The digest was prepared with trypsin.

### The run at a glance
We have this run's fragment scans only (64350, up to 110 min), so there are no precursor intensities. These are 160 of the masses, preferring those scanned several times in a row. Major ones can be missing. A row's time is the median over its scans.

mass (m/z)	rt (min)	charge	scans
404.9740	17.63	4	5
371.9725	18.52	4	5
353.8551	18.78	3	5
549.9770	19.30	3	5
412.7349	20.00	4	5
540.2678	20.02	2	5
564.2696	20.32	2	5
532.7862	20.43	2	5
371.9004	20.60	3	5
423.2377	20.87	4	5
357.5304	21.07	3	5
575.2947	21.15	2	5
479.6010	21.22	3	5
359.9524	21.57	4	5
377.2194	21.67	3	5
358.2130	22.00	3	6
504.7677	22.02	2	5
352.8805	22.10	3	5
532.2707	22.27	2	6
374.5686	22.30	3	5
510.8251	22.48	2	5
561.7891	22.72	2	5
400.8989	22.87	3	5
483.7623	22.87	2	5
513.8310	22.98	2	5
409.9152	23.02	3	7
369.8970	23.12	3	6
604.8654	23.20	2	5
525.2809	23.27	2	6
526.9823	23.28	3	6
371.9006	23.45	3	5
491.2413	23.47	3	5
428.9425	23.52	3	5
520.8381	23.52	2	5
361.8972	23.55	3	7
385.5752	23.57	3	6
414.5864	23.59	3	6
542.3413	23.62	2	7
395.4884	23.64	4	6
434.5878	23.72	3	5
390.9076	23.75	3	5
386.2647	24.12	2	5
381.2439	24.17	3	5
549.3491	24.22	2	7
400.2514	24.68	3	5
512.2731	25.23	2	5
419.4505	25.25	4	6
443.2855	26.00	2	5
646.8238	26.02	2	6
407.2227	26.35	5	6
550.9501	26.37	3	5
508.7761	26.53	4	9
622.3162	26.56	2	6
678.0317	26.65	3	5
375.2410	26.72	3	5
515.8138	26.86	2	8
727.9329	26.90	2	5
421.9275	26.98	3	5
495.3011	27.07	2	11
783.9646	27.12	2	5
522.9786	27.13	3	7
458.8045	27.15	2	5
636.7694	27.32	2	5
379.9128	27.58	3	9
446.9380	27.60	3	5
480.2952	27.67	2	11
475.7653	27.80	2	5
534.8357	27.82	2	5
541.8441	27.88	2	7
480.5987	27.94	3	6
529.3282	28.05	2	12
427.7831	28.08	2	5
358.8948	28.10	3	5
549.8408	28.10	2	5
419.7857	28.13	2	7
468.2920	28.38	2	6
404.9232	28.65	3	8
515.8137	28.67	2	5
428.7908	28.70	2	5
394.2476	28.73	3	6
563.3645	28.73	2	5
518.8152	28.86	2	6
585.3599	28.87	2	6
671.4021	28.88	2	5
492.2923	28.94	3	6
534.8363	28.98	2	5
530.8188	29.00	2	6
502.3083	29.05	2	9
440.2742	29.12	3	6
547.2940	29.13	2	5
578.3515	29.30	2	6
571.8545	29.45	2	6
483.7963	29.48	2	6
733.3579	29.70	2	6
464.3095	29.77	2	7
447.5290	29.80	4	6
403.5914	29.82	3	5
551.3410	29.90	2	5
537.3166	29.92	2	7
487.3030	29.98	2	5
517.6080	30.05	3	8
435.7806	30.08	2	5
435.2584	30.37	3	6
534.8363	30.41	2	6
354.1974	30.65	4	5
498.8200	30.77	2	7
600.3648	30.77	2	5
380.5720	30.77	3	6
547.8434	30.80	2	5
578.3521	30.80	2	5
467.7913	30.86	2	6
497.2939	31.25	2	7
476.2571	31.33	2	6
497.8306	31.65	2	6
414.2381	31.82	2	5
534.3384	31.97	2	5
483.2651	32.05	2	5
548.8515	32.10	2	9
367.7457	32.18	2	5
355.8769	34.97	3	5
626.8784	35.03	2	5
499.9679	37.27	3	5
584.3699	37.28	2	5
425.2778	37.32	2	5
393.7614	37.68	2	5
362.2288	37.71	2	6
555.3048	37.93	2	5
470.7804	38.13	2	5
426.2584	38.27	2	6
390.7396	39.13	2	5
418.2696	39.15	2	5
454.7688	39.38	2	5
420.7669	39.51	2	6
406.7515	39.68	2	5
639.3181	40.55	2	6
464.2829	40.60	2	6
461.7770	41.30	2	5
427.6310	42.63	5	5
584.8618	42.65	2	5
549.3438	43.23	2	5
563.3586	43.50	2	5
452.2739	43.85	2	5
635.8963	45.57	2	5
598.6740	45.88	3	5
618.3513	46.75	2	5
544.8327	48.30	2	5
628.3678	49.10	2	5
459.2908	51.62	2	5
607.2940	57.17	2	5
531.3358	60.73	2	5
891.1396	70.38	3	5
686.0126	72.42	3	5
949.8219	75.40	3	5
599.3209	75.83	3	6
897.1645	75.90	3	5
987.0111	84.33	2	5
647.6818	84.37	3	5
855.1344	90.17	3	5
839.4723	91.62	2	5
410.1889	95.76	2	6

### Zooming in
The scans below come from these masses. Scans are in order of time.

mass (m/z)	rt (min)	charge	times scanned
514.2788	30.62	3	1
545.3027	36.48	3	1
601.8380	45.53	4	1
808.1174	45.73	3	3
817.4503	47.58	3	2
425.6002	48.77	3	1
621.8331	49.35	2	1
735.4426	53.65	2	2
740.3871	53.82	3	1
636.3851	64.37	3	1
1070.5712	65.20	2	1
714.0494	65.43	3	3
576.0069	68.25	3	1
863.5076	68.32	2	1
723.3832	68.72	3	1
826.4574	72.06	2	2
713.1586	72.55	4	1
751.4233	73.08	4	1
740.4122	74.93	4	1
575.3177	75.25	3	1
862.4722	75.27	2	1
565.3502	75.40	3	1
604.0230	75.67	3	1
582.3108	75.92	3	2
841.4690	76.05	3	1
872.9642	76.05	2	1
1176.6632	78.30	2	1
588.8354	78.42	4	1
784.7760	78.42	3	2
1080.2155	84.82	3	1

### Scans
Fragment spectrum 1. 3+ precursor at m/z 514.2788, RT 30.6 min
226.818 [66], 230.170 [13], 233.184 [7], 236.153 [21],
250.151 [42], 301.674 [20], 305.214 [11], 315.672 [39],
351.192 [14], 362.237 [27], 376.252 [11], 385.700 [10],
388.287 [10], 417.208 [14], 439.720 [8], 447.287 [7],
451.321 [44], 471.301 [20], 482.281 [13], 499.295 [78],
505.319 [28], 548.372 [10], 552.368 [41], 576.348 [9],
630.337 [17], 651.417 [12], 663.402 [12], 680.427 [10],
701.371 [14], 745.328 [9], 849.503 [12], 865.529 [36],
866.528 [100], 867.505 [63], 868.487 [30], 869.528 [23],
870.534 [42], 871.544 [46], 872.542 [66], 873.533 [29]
Identified fragments: 451.321: y1+; 552.368: y2+; 680.427: y3+; 362.237: b1+; 499.295: b2+; 250.151: b2++; 630.337: b3+; 315.672: b3++; 701.371: b4+; 351.192: b4++; 663.402: y3-NH3+; 471.301: a2+; 305.214: tag ion
Candidate: [+304.2071]-GHMAC[+57.0215]QTK[+304.2071]
Estimated probability: 0.99

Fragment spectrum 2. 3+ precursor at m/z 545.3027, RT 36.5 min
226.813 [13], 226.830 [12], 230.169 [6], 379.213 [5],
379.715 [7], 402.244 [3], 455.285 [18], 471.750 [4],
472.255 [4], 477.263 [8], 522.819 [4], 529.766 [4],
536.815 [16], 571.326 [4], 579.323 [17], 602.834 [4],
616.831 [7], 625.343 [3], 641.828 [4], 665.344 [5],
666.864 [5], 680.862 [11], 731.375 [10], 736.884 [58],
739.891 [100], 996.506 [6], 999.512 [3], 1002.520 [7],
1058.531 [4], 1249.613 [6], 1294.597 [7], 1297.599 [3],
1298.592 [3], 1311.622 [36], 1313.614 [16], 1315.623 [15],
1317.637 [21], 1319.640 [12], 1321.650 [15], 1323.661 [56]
Identified fragments: 402.244: y3+; 579.323: y6++; 477.263: b2+; 455.285: b3++; 536.815: b4++; 616.831: b5++; 680.862: b6++
Candidate: [+304.2071]-GDK[+304.2071]YC[+57.0215]QVR
Estimated probability: 0.99

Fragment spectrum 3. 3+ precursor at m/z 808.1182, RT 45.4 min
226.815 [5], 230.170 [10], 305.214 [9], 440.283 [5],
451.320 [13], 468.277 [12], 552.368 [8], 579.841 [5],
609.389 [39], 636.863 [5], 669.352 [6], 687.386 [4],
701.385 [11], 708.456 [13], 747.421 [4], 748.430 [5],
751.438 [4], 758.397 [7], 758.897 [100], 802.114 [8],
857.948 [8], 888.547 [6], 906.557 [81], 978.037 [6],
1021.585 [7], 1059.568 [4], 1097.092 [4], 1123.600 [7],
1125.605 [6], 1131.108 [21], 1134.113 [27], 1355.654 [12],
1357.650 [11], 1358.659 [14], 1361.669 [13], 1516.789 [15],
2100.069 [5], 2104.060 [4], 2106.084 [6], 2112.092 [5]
Identified fragments: 451.320: y1+; 552.368: y2+; 609.389: y3+; 708.456: y4+; 906.557: y6+; 1021.585: y7+; 978.037: y13++; 468.277: b1+; 669.352: b3+; 579.841: b5++; 636.863: b6++; 701.385: b7++; 1516.789: b8+; 758.897: b8++; 857.948: b10++; 888.547: y6-H2O+; 440.283: a1+; 802.114: prec-H2O+++; 305.214: tag ion
Candidate: [+304.2071]-YSNGK[+304.2071]NEDPTVGTK[+304.2071]
Estimated probability: 0.99

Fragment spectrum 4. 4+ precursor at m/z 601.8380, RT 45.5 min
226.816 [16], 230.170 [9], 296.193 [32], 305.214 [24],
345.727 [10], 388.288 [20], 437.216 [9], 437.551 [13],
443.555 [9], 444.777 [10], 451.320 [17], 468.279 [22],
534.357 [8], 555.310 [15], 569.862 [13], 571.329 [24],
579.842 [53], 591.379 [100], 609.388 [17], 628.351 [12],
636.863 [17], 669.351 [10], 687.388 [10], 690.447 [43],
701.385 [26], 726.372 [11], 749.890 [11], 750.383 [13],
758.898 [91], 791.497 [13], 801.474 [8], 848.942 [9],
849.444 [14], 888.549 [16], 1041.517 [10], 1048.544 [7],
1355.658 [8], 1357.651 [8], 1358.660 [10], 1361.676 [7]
Compared with scan 3, the neutral mass is about 18.01 Da lighter. The peaks in common include scan 3's b1+, b3+, b5++, b6++, b7++, b8++ and y1+. Moved by the same mass: that scan's y2+ to 534.357, y3+ to 591.379, y4+ to 690.447, y6+ to 888.549.
Identified fragments: 451.320: y1+; 534.357: y2+; 591.379: y3+; 296.193: y3++; 690.447: y4+; 345.727: y4++; 791.497: y5+; 888.549: y6+; 444.777: y6++; 468.279: b1+; 555.310: b2+; 669.351: b3+; 726.372: b4+; 579.842: b5++; 636.863: b6++; 701.385: b7++; 758.898: b8++; 571.329: b5-NH3++; 628.351: b6-NH3++; 749.890: b8-H2O++; 750.383: b8-NH3++; 848.942: b10-H2O++; 305.214: tag ion; 849.444: b10-H2O++ 13C
Candidate: [+304.2071]-YSNGK[+304.2071]NEDPTVGT[-18.0106]K[+304.2071]
Estimated probability: 0.90

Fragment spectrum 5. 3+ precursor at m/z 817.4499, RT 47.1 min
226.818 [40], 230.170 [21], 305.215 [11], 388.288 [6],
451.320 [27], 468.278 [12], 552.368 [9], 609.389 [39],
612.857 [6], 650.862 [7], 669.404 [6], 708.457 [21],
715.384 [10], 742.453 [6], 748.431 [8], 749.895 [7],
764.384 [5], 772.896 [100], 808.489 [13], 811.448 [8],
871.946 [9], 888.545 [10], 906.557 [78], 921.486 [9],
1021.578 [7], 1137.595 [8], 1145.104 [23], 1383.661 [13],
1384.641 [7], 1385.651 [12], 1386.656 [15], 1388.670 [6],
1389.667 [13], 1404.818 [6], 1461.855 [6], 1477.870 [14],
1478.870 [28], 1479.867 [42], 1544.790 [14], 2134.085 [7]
Against scan 3, the neutral mass is about 28.00 Da heavier. The peaks in common include that scan's b1+, y1+, y2+, y3+, y4+, y6+ and y7+. Shifted by that mass, divided by the ion's charge: scan 3's b6++ to 650.862, b7++ to 715.384, b8+ to 1544.790, b8++ to 772.896, b10++ to 871.946.
Identified fragments: 451.320: y1+; 552.368: y2+; 609.389: y3+; 708.457: y4+; 906.557: y6+; 1021.578: y7+; 468.278: b1+; 650.862: b6++; 715.384: b7++; 1544.790: b8+; 772.896: b8++; 871.946: b10++; 921.486: b11++; 888.545: y6-H2O+; 764.384: b8-NH3++; 811.448: prec-H2O+++; 305.215: tag ion
Candidate: [+304.2071]-YS[+27.9949]NGK[+304.2071]NEDPTVGTK[+304.2071]
Estimated probability: 0.85

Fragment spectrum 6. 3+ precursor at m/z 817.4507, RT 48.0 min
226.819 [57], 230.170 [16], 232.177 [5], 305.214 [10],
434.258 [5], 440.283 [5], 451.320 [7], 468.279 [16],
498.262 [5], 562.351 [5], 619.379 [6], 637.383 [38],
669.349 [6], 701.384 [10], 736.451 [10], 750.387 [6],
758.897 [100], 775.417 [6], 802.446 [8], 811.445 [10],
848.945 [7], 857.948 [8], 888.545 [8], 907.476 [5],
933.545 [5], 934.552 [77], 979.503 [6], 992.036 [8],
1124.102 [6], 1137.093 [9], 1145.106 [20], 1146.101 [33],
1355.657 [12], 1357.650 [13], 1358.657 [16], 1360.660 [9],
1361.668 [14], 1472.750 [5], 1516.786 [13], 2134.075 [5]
Against scan 3, this peptide measures about 28.00 Da heavier. Recurring here: scan 3's b1+, b3+, b7++, b8+, b8++, b10++ and y1+. Shifted by that mass, divided by the ion's charge: that scan's y3+ to 637.383, y4+ to 736.451, y6+ to 934.552, y13++ to 992.036.
Identified fragments: 451.320: y1+; 637.383: y3+; 736.451: y4+; 934.552: y6+; 992.036: y13++; 468.279: b1+; 669.349: b3+; 701.384: b7++; 1516.786: b8+; 758.897: b8++; 857.948: b10++; 907.476: b11++; 562.351: y2-H2O+; 619.379: y3-H2O+; 750.387: b8-NH3++; 848.945: b10-H2O++; 440.283: a1+; 811.445: prec-H2O+++; 305.214: tag ion
Candidate: [+304.2071]-YSNGK[+304.2071]NEDPTVGT[+27.9949]K[+304.2071]
Estimated probability: 0.90

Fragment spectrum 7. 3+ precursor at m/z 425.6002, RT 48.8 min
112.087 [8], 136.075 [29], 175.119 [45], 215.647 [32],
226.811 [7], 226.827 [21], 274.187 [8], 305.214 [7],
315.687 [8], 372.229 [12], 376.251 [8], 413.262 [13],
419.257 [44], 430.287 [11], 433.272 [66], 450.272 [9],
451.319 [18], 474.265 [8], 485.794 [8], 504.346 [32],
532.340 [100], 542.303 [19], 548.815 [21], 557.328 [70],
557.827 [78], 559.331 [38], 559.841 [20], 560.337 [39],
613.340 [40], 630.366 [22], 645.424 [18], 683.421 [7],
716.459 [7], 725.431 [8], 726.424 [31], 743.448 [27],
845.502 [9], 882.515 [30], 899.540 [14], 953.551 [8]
Identified fragments: 175.119: y1+; 430.287: y3+; 215.647: y3++; 559.331: y4+; 630.366: y5+; 315.687: y5++; 743.448: y6+; 372.229: y6++; 899.540: y8+; 450.272: y8++; 376.251: b1+; 433.272: b2+; 532.340: b3+; 645.424: b4+; 716.459: b5+; 845.502: b6+; 413.262: y3-NH3+; 542.303: y4-NH3+; 613.340: y5-NH3+; 726.424: y6-NH3+; 882.515: y8-NH3+; 504.346: a3+; 112.087: R-NH3 immonium; 305.214: tag ion
Candidate: [+304.2071]-AGVLAEVRR
Estimated probability: 0.99

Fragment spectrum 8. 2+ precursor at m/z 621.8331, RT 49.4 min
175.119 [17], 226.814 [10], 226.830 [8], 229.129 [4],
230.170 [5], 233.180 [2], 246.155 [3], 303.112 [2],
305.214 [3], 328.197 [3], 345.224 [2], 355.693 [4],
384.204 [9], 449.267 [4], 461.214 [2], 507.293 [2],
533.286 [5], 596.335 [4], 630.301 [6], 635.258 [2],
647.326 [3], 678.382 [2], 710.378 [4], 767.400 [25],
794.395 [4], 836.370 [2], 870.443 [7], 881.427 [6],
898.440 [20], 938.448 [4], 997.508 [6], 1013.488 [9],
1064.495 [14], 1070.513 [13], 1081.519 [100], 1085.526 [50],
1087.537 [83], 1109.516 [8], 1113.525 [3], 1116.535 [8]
Identified fragments: 175.119: y1+; 246.155: y2+; 345.224: y3+; 533.286: y5+; 647.326: y6+; 794.395: y7+; 881.427: y8+; 449.267: b2+; 596.335: b3+; 710.378: b4+; 767.400: b5+; 898.440: b6+; 997.508: b7+; 229.129: y2-NH3+; 328.197: y3-NH3+; 630.301: y6-NH3+; 870.443: a6+; 303.112: internal NGM; 305.214: tag ion
Candidate: [+304.2071]-GSFNGMVAR
Estimated probability: 0.99

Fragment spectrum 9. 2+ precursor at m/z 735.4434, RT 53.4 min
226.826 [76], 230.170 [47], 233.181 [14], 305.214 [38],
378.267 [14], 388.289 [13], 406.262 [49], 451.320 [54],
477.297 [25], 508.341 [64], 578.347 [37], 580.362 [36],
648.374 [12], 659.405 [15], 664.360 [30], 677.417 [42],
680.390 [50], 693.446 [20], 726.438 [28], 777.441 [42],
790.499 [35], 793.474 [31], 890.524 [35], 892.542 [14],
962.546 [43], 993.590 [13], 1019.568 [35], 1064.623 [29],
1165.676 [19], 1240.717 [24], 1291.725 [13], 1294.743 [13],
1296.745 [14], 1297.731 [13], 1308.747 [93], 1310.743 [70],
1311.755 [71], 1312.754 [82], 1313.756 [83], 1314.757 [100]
Identified fragments: 451.320: y1+; 508.341: y2+; 680.390: y4+; 793.474: y5+; 892.542: y6+; 993.590: y7+; 1064.623: y8+; 406.262: b1+; 477.297: b2+; 578.347: b3+; 677.417: b4+; 790.499: b5+; 962.546: b7+; 1019.568: b8+; 659.405: b4-H2O+; 378.267: a1+; 726.438: prec-H2O++; 305.214: tag ion
Candidate: [+304.2071]-TATVLGDGK[+304.2071]
Estimated probability: 0.99

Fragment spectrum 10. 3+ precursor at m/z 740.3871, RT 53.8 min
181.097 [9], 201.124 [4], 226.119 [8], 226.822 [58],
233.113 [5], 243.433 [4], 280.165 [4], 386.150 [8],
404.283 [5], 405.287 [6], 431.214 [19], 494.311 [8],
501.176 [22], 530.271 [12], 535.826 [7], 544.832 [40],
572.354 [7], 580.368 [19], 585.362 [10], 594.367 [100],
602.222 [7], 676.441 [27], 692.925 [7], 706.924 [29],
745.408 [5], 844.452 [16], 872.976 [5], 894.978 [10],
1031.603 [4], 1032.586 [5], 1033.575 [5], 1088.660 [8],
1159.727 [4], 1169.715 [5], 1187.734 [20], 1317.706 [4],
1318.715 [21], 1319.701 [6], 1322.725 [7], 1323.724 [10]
Identified fragments: 233.113: y2+; 431.214: y4+; 494.311: b3++; 1088.660: b4+; 544.832: b4++; 1187.734: b5+; 594.367: b5++; 706.924: b7++; 844.452: b9++; 894.978: b10++; 535.826: b4-H2O++; 1169.715: b5-H2O+; 585.362: b5-H2O++; 1159.727: a5+; 201.124: internal TV; 226.119: internal PQ; 386.150: internal PQC[+57.0215]; 501.176: internal PQC[+57.0215]D; 602.222: internal PQC[+57.0215]DT
Candidate: [+304.2071]-K[+304.2071]SYTVPQC[+57.0215]DTPTVD
Estimated probability: 0.99

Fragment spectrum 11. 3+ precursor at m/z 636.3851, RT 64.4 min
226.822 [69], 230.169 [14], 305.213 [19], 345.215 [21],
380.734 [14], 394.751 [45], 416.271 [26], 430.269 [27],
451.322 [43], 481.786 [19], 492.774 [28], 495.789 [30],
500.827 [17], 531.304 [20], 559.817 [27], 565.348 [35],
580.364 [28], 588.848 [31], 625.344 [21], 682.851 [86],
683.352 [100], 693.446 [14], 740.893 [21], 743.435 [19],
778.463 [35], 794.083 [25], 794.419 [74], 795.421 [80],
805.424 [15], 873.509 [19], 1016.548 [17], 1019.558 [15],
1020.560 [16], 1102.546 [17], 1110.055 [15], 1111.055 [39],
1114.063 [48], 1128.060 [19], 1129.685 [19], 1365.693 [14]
Identified fragments: 451.322: y1+; 580.364: y2+; 778.463: y4+; 394.751: b4++; 500.827: b6++; 1129.685: b7+; 565.348: b7++; 305.213: tag ion
Candidate: [+304.2071]-RLVDIVEPTEK[+304.2071]
Estimated probability: 0.99

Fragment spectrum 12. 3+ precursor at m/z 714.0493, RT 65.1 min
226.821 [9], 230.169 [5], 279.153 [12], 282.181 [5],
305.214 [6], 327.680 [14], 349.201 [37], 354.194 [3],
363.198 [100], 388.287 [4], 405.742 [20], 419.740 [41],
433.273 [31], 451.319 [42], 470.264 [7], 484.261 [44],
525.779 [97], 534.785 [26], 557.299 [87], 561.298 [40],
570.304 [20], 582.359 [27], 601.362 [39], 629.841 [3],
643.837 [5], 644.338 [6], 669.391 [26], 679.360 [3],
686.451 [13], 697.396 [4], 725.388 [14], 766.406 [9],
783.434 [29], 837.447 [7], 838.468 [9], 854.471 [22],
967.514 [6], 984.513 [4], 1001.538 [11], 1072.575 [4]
Identified fragments: 451.319: y1+; 582.359: y2+; 669.391: y3+; 783.434: y4+; 854.471: y5+; 1001.538: y6+; 1072.575: y7+; 557.299: b2+; 279.153: b2++; 327.680: b3++; 725.388: b4+; 363.198: b4++; 838.468: b5+; 419.740: b5++; 967.514: b6+; 484.261: b6++; 534.785: b7++; 570.304: b8++; 643.837: b9++; 679.360: b10++; 766.406: y4-NH3+; 837.447: y5-NH3+; 984.513: y6-NH3+; 354.194: b4-H2O++; 525.779: b7-H2O++; 561.298: b8-H2O++; 697.396: a4+; 282.181: internal PAI; 305.214: tag ion; 644.338: b9++ 13C
Candidate: [+304.2071]-DHPAIETAFANSMK[+304.2071]
Estimated probability: 0.99

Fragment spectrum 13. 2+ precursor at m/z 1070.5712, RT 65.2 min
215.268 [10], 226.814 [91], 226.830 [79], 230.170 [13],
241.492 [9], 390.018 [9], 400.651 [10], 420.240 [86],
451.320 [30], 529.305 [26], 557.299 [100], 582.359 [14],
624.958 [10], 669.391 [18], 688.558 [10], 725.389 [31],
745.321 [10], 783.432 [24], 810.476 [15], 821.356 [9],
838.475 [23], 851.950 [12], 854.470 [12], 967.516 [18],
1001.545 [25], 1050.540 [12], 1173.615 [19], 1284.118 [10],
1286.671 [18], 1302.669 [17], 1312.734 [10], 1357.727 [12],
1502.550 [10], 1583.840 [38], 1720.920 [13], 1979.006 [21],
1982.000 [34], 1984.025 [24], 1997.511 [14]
The same neutral mass as scan 12, in a different charge state and at about the same time. Shared peaks include that scan's b5+, b6+, y1+, y2+, y3+, y4+, y5+ and y6+.
Identified fragments: 451.320: y1+; 582.359: y2+; 669.391: y3+; 783.432: y4+; 854.470: y5+; 1001.545: y6+; 1173.615: y8+; 1302.669: y9+; 1583.840: y12+; 420.240: b1+; 557.299: b2+; 725.389: b4+; 838.475: b5+; 967.516: b6+; 1286.671: b9+; 851.950: y13-H2O++; 529.305: a2+; 810.476: a5+
Candidate: [+304.2071]-DHPAIETAFANSMK[+304.2071]
Estimated probability: 0.99

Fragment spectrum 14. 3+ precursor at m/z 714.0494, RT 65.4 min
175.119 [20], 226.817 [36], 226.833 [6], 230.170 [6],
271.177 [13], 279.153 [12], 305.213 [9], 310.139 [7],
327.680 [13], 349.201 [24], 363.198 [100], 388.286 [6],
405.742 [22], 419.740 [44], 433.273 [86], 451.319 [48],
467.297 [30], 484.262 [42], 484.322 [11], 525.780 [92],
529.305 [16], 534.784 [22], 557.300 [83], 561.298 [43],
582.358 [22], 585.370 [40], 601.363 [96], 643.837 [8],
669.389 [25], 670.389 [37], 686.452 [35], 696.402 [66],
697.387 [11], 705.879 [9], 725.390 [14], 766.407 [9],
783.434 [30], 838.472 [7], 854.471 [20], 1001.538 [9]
The same precursor as scan 12 and at about the same time. Shared peaks include scan 12's b7++, b9++, y1+, y2+, y3+, y4+, y5+ and y6+.
Identified fragments: 451.319: y1+; 582.358: y2+; 669.389: y3+; 783.434: y4+; 854.471: y5+; 1001.538: y6+; 557.300: b2+; 279.153: b2++; 327.680: b3++; 725.390: b4+; 363.198: b4++; 838.472: b5+; 419.740: b5++; 484.262: b6++; 534.784: b7++; 643.837: b9++; 766.407: y4-NH3+; 525.780: b7-H2O++; 561.298: b8-H2O++; 529.305: a2+; 305.213: tag ion
Candidate: [+304.2071]-DHPAIETAFANSMK[+304.2071]
Estimated probability: 0.99

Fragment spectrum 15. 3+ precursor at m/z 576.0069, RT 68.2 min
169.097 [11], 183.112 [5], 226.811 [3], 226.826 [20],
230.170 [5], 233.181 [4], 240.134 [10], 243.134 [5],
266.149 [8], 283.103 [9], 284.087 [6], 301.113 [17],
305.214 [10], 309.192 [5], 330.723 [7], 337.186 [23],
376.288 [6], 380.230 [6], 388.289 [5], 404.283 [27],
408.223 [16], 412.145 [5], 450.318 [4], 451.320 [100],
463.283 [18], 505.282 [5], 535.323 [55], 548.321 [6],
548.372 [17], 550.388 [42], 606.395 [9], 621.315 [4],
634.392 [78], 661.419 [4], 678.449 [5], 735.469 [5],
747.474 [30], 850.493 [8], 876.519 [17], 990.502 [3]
Identified fragments: 451.320: y1+; 550.388: y2+; 678.449: y3+; 735.469: y4+; 850.493: y5+; 404.283: b1+; 535.323: b2+; 634.392: b3+; 747.474: b4+; 876.519: b5+; 661.419: y3-NH3+; 376.288: a1+; 606.395: a3+; 243.134: internal LE; 301.113: internal N[+0.9840]GQ; 305.214: tag ion
Candidate: [+304.2071]-VMVLEN[+0.9840]GQVK[+304.2071]
Estimated probability: 0.99

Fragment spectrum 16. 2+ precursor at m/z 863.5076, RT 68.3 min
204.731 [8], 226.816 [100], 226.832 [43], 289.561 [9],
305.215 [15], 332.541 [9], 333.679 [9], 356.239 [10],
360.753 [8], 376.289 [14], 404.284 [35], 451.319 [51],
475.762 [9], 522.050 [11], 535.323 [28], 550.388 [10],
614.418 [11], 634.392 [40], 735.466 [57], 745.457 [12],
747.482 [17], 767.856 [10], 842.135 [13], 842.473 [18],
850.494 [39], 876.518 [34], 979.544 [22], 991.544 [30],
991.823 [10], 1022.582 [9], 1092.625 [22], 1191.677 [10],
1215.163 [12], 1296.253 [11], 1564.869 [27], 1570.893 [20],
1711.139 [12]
Same neutral mass as scan 15, at another charge and at about the same time. The peaks in common include that scan's b2+, b3+, b4+, b5+, y1+, y2+, y4+ and y5+.
Identified fragments: 451.319: y1+; 550.388: y2+; 735.466: y4+; 850.494: y5+; 979.544: y6+; 1092.625: y7+; 404.284: b1+; 535.323: b2+; 634.392: b3+; 747.482: b4+; 876.518: b5+; 991.544: b6+; 376.289: a1+; 305.215: tag ion
Candidate: [+304.2071]-VMVLEN[+0.9840]GQVK[+304.2071]
Estimated probability: 0.99

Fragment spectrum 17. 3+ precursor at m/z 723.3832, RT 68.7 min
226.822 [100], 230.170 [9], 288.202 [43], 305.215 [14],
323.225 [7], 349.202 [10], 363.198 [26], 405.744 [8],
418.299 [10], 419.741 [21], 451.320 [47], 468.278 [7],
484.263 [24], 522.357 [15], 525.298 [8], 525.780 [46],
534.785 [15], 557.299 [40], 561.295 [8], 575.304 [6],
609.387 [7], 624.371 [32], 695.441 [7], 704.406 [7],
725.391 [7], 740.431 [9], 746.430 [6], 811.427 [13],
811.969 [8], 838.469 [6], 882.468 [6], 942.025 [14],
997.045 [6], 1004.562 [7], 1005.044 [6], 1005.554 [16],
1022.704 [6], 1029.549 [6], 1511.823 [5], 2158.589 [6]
Relative to scan 13, the neutral mass is about 28.00 Da heavier. Shared peaks include scan 13's b2+, b4+, b5+ and y1+. Shifted by that mass: scan 13's y4+ to 811.427, y5+ to 882.468, y6+ to 1029.549.
Identified fragments: 451.320: y1+; 349.202: y3++; 811.427: y4+; 882.468: y5+; 1029.549: y6+; 557.299: b2+; 725.391: b4+; 363.198: b4++; 838.469: b5+; 419.741: b5++; 484.263: b6++; 534.785: b7++; 525.780: b7-H2O++; 561.295: b8-H2O++; 305.215: tag ion
Candidate: [+304.2071]-DHPAIETAFANS[+27.9949]MK[+304.2071]
Estimated probability: 0.85

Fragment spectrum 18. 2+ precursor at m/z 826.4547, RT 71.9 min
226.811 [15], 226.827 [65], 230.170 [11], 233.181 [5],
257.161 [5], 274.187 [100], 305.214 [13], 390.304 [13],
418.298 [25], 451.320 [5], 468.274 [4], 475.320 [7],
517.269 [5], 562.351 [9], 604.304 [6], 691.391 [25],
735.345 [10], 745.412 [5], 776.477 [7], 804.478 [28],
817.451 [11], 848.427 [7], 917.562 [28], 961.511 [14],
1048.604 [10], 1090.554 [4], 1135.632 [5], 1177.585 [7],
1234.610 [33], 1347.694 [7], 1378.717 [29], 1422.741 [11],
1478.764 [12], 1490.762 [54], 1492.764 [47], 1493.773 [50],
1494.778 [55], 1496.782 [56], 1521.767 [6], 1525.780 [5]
Identified fragments: 274.187: y2+; 517.269: y4+; 604.304: y5+; 735.345: y6+; 848.427: y7+; 961.511: y8+; 1090.554: y9+; 1177.585: y10+; 1234.610: y11+; 418.298: b1+; 475.320: b2+; 562.351: b3+; 691.391: b4+; 804.478: b5+; 917.562: b6+; 1048.604: b7+; 1135.632: b8+; 1378.717: b10+; 257.161: y2-NH3+; 390.304: a1+; 776.477: a5+; 817.451: prec-H2O++; 305.214: tag ion
Candidate: [+304.2071]-LGSEILMSQDVR
Estimated probability: 0.99

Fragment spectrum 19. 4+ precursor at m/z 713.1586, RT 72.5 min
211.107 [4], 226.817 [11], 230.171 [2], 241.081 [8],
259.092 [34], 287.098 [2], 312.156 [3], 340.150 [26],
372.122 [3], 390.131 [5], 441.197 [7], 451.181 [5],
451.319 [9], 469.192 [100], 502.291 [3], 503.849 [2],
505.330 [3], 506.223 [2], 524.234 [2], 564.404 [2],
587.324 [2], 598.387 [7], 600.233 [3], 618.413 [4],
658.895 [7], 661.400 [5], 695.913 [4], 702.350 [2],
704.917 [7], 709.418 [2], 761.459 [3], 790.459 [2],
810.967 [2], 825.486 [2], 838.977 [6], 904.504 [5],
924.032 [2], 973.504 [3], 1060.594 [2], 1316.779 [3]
Identified fragments: 587.324: y5+; 702.350: y6+; 973.504: y9+; 503.849: b4++; 661.400: b7++; 704.917: b8++; 761.459: b9++; 825.486: b10++; 695.913: b8-H2O++
Candidate: [+304.2071]-GK[+304.2071]IVAEDSIQNLSALDQGQVR
Estimated probability: 0.90

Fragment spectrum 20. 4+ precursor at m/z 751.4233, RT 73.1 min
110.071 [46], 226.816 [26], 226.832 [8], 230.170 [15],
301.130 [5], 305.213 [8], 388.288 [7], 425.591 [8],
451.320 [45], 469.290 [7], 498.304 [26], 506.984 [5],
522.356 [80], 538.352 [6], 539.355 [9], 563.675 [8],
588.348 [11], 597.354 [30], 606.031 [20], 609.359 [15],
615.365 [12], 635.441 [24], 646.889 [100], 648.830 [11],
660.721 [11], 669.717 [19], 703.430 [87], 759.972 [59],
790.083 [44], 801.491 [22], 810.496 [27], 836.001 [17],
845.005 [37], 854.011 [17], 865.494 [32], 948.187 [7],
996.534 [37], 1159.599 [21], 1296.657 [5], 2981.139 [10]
Identified fragments: 451.320: y1+; 522.356: y2+; 635.441: y3+; 865.494: y5+; 996.534: y6+; 1159.599: y7+; 1296.657: y8+; 648.830: y8++; 498.304: b3++; 597.354: b5++; 646.889: b6++; 703.430: b7++; 759.972: b8++; 810.496: b9++; 854.011: b10++; 615.365: b11+++; 669.717: b12+++; 790.083: b15+++; 588.348: b5-H2O++; 801.491: b9-H2O++; 845.005: b10-H2O++; 301.130: internal HY; 110.071: H immonium; 305.213: tag ion
Candidate: [+304.2071]-EK[+304.2071]EPTVILTSHYMDDIAK[+304.2071]
Estimated probability: 0.99

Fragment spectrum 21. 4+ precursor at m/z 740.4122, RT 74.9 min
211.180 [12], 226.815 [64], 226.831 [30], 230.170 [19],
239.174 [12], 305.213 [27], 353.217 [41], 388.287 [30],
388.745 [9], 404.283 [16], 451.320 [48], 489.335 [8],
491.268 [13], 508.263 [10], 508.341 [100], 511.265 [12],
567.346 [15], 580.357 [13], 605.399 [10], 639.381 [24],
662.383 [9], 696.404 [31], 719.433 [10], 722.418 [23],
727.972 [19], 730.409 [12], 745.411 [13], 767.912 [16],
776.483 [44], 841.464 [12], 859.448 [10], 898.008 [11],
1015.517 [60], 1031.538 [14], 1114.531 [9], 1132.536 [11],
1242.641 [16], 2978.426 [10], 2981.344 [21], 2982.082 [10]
Identified fragments: 451.320: y1+; 580.357: y2+; 776.483: y4+; 388.745: y4++; 719.433: y7++; 662.383: y12+++; 404.283: b1+; 567.346: b2+; 730.409: b3+; 859.448: b4+; 1132.536: b7+; 1114.531: b7-H2O+; 305.213: tag ion
Candidate: [+304.2071]-VYYEN[+0.9840]GTLYINDK[+304.2071]PVEK[+304.2071]
Estimated probability: 0.90

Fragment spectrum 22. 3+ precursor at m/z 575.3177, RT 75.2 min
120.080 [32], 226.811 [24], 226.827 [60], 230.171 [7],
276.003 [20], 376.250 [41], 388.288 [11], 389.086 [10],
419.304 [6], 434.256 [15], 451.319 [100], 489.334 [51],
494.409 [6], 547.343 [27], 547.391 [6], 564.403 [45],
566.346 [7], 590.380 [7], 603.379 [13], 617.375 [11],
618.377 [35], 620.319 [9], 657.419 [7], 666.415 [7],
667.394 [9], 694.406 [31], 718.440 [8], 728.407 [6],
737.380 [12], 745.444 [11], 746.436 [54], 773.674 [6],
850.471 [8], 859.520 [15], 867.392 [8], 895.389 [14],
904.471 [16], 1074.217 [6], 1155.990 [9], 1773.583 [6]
Identified fragments: 451.319: y1+; 566.346: y2+; 667.394: y3+; 434.256: b1+; 547.343: b2+; 694.406: b3+; 666.415: a3+; 120.080: F immonium
Candidate: [+304.2071]-ELFFSETDK[+304.2071]
Estimated probability: 0.99

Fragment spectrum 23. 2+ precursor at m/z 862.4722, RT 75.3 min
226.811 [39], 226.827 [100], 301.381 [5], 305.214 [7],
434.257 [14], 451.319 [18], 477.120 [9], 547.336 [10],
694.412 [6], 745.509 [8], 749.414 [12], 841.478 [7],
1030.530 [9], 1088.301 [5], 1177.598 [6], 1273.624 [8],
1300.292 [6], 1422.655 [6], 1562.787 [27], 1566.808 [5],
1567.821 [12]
Same neutral mass as scan 22, in a different charge state and at about the same time. Shared peaks include that scan's b1+, b2+, b3+ and y1+.
Identified fragments: 451.319: y1+; 1030.530: y6+; 1177.598: y7+; 434.257: b1+; 547.336: b2+; 694.412: b3+; 841.478: b4+; 1273.624: b8+; 305.214: tag ion
Candidate: [+304.2071]-ELFFSETDK[+304.2071]
Estimated probability: 0.99

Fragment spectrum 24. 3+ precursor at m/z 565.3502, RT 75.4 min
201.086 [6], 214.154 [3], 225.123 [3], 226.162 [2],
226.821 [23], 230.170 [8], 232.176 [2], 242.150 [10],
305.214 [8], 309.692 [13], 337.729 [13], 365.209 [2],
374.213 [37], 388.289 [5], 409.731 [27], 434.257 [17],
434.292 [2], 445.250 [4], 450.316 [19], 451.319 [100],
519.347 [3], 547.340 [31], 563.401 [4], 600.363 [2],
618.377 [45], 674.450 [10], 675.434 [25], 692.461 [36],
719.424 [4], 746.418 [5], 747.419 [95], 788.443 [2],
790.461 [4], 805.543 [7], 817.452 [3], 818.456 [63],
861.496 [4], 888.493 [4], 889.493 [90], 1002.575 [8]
Identified fragments: 451.319: y1+; 226.162: y1++; 692.461: y3+; 805.543: y4+; 434.257: b1+; 547.340: b2+; 618.377: b3+; 747.419: b4+; 818.456: b5+; 889.493: b6+; 1002.575: b7+; 434.292: y1-NH3+; 674.450: y3-H2O+; 675.434: y3-NH3+; 600.363: b3-H2O+; 519.347: a2+; 719.424: a4+; 790.461: a5+; 861.496: a6+; 201.086: internal AE; 214.154: internal IQ-CO; 242.150: internal IQ; 305.214: tag ion
Candidate: [+304.2071]-ELAEAAIQLK[+304.2071]
Estimated probability: 0.99

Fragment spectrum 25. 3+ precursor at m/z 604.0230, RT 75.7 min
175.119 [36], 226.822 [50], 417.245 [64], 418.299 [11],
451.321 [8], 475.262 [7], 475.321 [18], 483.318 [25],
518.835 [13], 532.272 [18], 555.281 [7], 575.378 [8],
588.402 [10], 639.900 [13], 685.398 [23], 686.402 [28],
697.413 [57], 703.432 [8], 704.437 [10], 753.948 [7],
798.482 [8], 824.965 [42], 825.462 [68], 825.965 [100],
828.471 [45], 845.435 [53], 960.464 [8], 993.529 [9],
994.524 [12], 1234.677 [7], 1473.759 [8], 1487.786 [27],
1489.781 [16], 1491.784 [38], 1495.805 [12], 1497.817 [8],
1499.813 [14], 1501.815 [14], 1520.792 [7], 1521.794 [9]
Identified fragments: 175.119: y1+; 417.245: y3+; 532.272: y4+; 845.435: y7+; 960.464: y8+; 418.299: b1+; 483.318: b3++; 518.835: b4++; 575.378: b5++; 639.900: b6++; 697.413: b7++; 753.948: b8++
Candidate: [+304.2071]-LK[+304.2071]DALEDLER
Estimated probability: 0.99

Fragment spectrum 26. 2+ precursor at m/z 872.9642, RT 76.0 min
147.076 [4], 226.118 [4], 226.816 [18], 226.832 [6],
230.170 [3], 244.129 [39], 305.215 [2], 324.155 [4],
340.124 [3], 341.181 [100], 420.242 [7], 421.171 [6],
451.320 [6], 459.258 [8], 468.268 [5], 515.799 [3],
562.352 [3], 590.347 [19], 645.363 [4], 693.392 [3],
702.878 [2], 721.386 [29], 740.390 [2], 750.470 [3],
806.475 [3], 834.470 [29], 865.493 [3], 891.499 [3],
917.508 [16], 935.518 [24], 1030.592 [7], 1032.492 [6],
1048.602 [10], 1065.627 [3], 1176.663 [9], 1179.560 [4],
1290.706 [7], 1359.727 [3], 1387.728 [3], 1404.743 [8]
Identified fragments: 147.076: y1+; 244.129: y2+; 341.181: y3+; 420.242: b1+; 590.347: b3+; 721.386: b4+; 834.470: b5+; 935.518: b6+; 1048.602: b7+; 1176.663: b8+; 1290.706: b9+; 1404.743: b10+; 226.118: y2-H2O+; 324.155: y3-NH3+; 917.508: b6-H2O+; 1030.592: b7-H2O+; 1387.728: b10-NH3+; 562.352: a3+; 693.392: a4+; 806.475: a5+; 305.215: tag ion
Candidate: [+304.2071]-DGLMLTLQNNPPQ
Estimated probability: 0.99

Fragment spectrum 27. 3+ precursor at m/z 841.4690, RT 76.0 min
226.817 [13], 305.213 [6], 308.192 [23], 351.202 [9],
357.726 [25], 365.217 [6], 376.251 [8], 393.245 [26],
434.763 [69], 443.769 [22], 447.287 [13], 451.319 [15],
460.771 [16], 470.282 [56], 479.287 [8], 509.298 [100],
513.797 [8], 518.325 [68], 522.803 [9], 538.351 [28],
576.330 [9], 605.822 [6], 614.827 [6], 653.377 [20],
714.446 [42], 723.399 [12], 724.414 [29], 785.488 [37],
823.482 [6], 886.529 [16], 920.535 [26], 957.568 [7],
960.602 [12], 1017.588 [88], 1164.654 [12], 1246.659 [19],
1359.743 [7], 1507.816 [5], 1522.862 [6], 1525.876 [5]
Identified fragments: nothing assigned
Candidate: no peptide assigned
Several fragments fit a peptide of similar m/z: [+304.2071]-AAAPVATASSDIFPPVADSK[+304.2071] (3+), giving 447.287: b2+; 451.319: y1+; 518.325: b3+; 538.351: y2+; 653.377: y3+; 714.446: b5+; 724.414: y4+; 785.488: b6+; 823.482: y5+; 886.529: b7+; 920.535: y6+; 957.568: b8+; 1017.588: y7+; 1164.654: y8+; 1246.659: b11+; 1359.743: b12+

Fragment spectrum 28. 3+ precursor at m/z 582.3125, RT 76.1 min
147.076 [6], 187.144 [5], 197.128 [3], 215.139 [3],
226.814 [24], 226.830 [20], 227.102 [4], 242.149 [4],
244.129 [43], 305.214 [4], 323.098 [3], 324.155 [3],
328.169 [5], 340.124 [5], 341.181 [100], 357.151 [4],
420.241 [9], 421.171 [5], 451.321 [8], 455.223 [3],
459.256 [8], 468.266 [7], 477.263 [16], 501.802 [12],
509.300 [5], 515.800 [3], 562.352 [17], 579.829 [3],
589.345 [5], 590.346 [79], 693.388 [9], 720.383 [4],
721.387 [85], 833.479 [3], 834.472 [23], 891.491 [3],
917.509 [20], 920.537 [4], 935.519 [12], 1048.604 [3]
Same neutral mass as scan 26, in a different charge state and at about the same time. Shared peaks include that scan's b3+, b4+, b5+, b6+, b7+, y1+, y2+ and y3+.
Identified fragments: 147.076: y1+; 244.129: y2+; 341.181: y3+; 455.223: y4+; 420.241: b1+; 477.263: b2+; 590.346: b3+; 721.387: b4+; 834.472: b5+; 935.519: b6+; 1048.604: b7+; 227.102: y2-NH3+; 324.155: y3-NH3+; 459.256: b2-H2O+; 917.509: b6-H2O+; 562.352: a3+; 693.388: a4+; 187.144: internal LT-CO; 197.128: internal LT-H2O; 215.139: internal LT; 242.149: internal LQ; 357.151: internal QNN; 305.214: tag ion
Candidate: [+304.2071]-DGLMLTLQNNPPQ
Estimated probability: 0.99

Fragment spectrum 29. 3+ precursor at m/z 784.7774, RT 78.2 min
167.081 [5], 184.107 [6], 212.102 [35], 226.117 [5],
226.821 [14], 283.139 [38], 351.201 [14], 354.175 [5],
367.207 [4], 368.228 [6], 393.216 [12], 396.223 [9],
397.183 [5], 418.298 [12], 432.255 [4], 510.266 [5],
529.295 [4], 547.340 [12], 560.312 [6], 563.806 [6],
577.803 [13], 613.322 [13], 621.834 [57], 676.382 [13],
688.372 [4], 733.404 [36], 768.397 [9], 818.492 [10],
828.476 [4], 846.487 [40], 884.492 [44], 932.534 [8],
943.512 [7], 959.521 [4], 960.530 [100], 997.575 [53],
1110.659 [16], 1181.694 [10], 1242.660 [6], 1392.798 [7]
Identified fragments: 432.255: y4+; 560.312: y5+; 688.372: y6+; 393.216: y7++; 884.492: y8+; 997.575: y9+; 1110.659: y10+; 1181.694: y11+; 1392.798: y13+; 418.298: b1+; 547.340: b2+; 676.382: b3+; 733.404: b4+; 846.487: b5+; 960.530: b6+; 1242.660: b9+; 768.397: y7-NH3+; 828.476: b5-H2O+; 818.492: a5+; 932.534: a6+; 184.107: internal NP-CO; 212.102: internal NP; 226.117: internal PQ; 283.139: internal PNA; 354.175: internal PQQ; 396.223: internal PNAI; 397.183: internal NPNA; 510.266: internal PQQGV
Candidate: [+304.2071]-LEEGLNPNAILVPQQGVTR
Estimated probability: 0.99

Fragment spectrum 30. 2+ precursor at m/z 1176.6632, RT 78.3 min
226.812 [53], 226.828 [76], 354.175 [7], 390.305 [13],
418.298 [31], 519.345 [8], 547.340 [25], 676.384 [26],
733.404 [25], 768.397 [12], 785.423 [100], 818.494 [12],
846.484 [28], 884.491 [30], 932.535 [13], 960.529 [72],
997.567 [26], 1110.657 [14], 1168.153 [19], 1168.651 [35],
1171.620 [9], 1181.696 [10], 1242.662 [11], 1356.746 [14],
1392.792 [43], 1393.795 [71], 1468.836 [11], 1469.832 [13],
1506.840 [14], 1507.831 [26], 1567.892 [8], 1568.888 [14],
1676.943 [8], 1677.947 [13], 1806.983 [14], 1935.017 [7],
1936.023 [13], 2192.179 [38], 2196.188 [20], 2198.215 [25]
The same neutral mass as scan 29, in a different charge state and at about the same time. The peaks in common include scan 29's b5+, b6+, b9+, y8+, y9+, y10+, y11+ and y13+.
Identified fragments: 785.423: y7+; 884.491: y8+; 997.567: y9+; 1110.657: y10+; 1181.696: y11+; 1392.792: y13+; 1506.840: y14+; 1676.943: y16+; 1935.017: y18+; 418.298: b1+; 547.340: b2+; 676.384: b3+; 733.404: b4+; 846.484: b5+; 960.529: b6+; 1171.620: b8+; 1242.662: b9+; 1468.836: b11+; 1567.892: b12+; 768.397: y7-NH3+; 390.305: a1+; 519.345: a2+; 818.494: a5+; 932.535: a6+; 1168.153: prec-NH3++; 354.175: internal PQQ; 1168.651: prec-NH3++ 13C; 1393.795: y13+ 13C; 1469.832: b11+ 13C; 1507.831: y14+ 13C; 1568.888: b12+ 13C; 1677.947: y16+ 13C; 1936.023: y18+ 13C
Candidate: [+304.2071]-LEEGLNPNAILVPQQGVTR
Estimated probability: 0.99

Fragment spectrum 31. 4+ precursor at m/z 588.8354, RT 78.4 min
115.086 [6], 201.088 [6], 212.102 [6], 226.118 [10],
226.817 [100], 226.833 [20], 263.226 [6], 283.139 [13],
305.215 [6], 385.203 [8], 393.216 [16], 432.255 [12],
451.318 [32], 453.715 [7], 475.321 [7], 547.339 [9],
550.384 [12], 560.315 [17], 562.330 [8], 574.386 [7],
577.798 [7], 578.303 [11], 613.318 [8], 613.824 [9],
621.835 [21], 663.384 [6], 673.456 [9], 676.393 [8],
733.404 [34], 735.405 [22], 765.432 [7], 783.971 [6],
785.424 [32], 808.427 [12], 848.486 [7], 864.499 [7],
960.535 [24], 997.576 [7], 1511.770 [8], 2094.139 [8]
Same neutral mass as scan 30, at another charge and at about the same time. The peaks in common include scan 30's b2+, b4+, b6+, y7+ and y9+.
Identified fragments: 432.255: y4+; 560.315: y5+; 785.424: y7+; 393.216: y7++; 997.576: y9+; 547.339: b2+; 733.404: b4+; 960.535: b6+; 283.139: internal PNA; 305.215: tag ion
Candidate: [+304.2071]-LEEGLNPNAILVPQQGVTR
Estimated probability: 0.90

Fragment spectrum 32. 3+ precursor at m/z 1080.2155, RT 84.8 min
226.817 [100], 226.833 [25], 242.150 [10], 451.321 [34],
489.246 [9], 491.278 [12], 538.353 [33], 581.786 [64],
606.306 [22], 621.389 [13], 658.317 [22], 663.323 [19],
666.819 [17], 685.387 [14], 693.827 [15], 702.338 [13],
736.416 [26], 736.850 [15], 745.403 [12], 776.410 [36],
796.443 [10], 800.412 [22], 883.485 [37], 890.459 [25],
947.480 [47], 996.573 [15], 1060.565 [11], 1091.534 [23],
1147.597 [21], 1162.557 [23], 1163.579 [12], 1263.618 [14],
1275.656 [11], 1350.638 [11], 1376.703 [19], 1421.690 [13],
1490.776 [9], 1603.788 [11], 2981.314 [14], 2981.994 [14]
Identified fragments: 451.321: y1+; 538.353: y2+; 685.387: y3+; 800.412: y4+; 947.480: y5+; 1060.565: y6+; 1147.597: y7+; 1275.656: y8+; 1376.703: y9+; 745.403: y10++; 491.278: b2+; 606.306: b3+; 663.323: b4+; 776.410: b5+; 890.459: b6+; 1091.534: b8+; 1162.557: b9+; 1263.618: b10+; 1350.638: b11+; 1421.690: b12+; 621.389: y3-CH4SO+; 736.416: y4-CH4SO+; 883.485: y5-CH4SO+; 996.573: y6-CH4SO+; 1603.788: b14-H2O+; 242.150: internal LQ
Candidate: [+304.2071]-DAN[+0.9840]GINSNATSASLQLTQSIFDM[+15.9949]SK[+304.2071]
Estimated probability: 0.99

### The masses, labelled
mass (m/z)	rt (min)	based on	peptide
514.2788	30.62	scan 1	[+304.2071]-GHMAC[+57.0215]QTK[+304.2071]
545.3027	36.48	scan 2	[+304.2071]-GDK[+304.2071]YC[+57.0215]QVR
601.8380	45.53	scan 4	[+304.2071]-YSNGK[+304.2071]NEDPTVGT[-18.0106]K[+304.2071]
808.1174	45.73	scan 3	[+304.2071]-YSNGK[+304.2071]NEDPTVGTK[+304.2071]
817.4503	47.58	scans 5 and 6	[+304.2071]-YSNGK[+304.2071]NEDPTVGT[+27.9949]K[+304.2071]
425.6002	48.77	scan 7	[+304.2071]-AGVLAEVRR
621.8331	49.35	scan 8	[+304.2071]-GSFNGMVAR
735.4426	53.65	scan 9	[+304.2071]-TATVLGDGK[+304.2071]
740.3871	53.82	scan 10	[+304.2071]-K[+304.2071]SYTVPQC[+57.0215]DTPTVD
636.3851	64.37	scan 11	[+304.2071]-RLVDIVEPTEK[+304.2071]
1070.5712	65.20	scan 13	[+304.2071]-DHPAIETAFANSMK[+304.2071]
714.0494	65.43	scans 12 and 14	[+304.2071]-DHPAIETAFANSMK[+304.2071]
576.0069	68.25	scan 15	[+304.2071]-VMVLEN[+0.9840]GQVK[+304.2071]
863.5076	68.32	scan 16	[+304.2071]-VMVLEN[+0.9840]GQVK[+304.2071]
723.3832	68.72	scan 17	[+304.2071]-DHPAIETAFANS[+27.9949]MK[+304.2071]
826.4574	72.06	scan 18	[+304.2071]-LGSEILMSQDVR
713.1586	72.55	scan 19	[+304.2071]-GK[+304.2071]IVAEDSIQNLSALDQGQVR
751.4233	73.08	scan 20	[+304.2071]-EK[+304.2071]EPTVILTSHYMDDIAK[+304.2071]
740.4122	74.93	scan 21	[+304.2071]-VYYEN[+0.9840]GTLYINDK[+304.2071]PVEK[+304.2071]
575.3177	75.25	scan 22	[+304.2071]-ELFFSETDK[+304.2071]
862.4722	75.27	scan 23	[+304.2071]-ELFFSETDK[+304.2071]
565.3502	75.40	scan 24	[+304.2071]-ELAEAAIQLK[+304.2071]
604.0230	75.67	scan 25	[+304.2071]-LK[+304.2071]DALEDLER
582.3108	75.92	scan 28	[+304.2071]-DGLMLTLQNNPPQ
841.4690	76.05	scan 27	unlabelled
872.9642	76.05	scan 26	[+304.2071]-DGLMLTLQNNPPQ
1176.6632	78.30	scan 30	[+304.2071]-LEEGLNPNAILVPQQGVTR
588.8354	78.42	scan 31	[+304.2071]-LEEGLNPNAILVPQQGVTR
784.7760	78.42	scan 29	[+304.2071]-LEEGLNPNAILVPQQGVTR
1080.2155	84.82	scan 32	[+304.2071]-DAN[+0.9840]GINSNATSASLQLTQSIFDM[+15.9949]SK[+304.2071]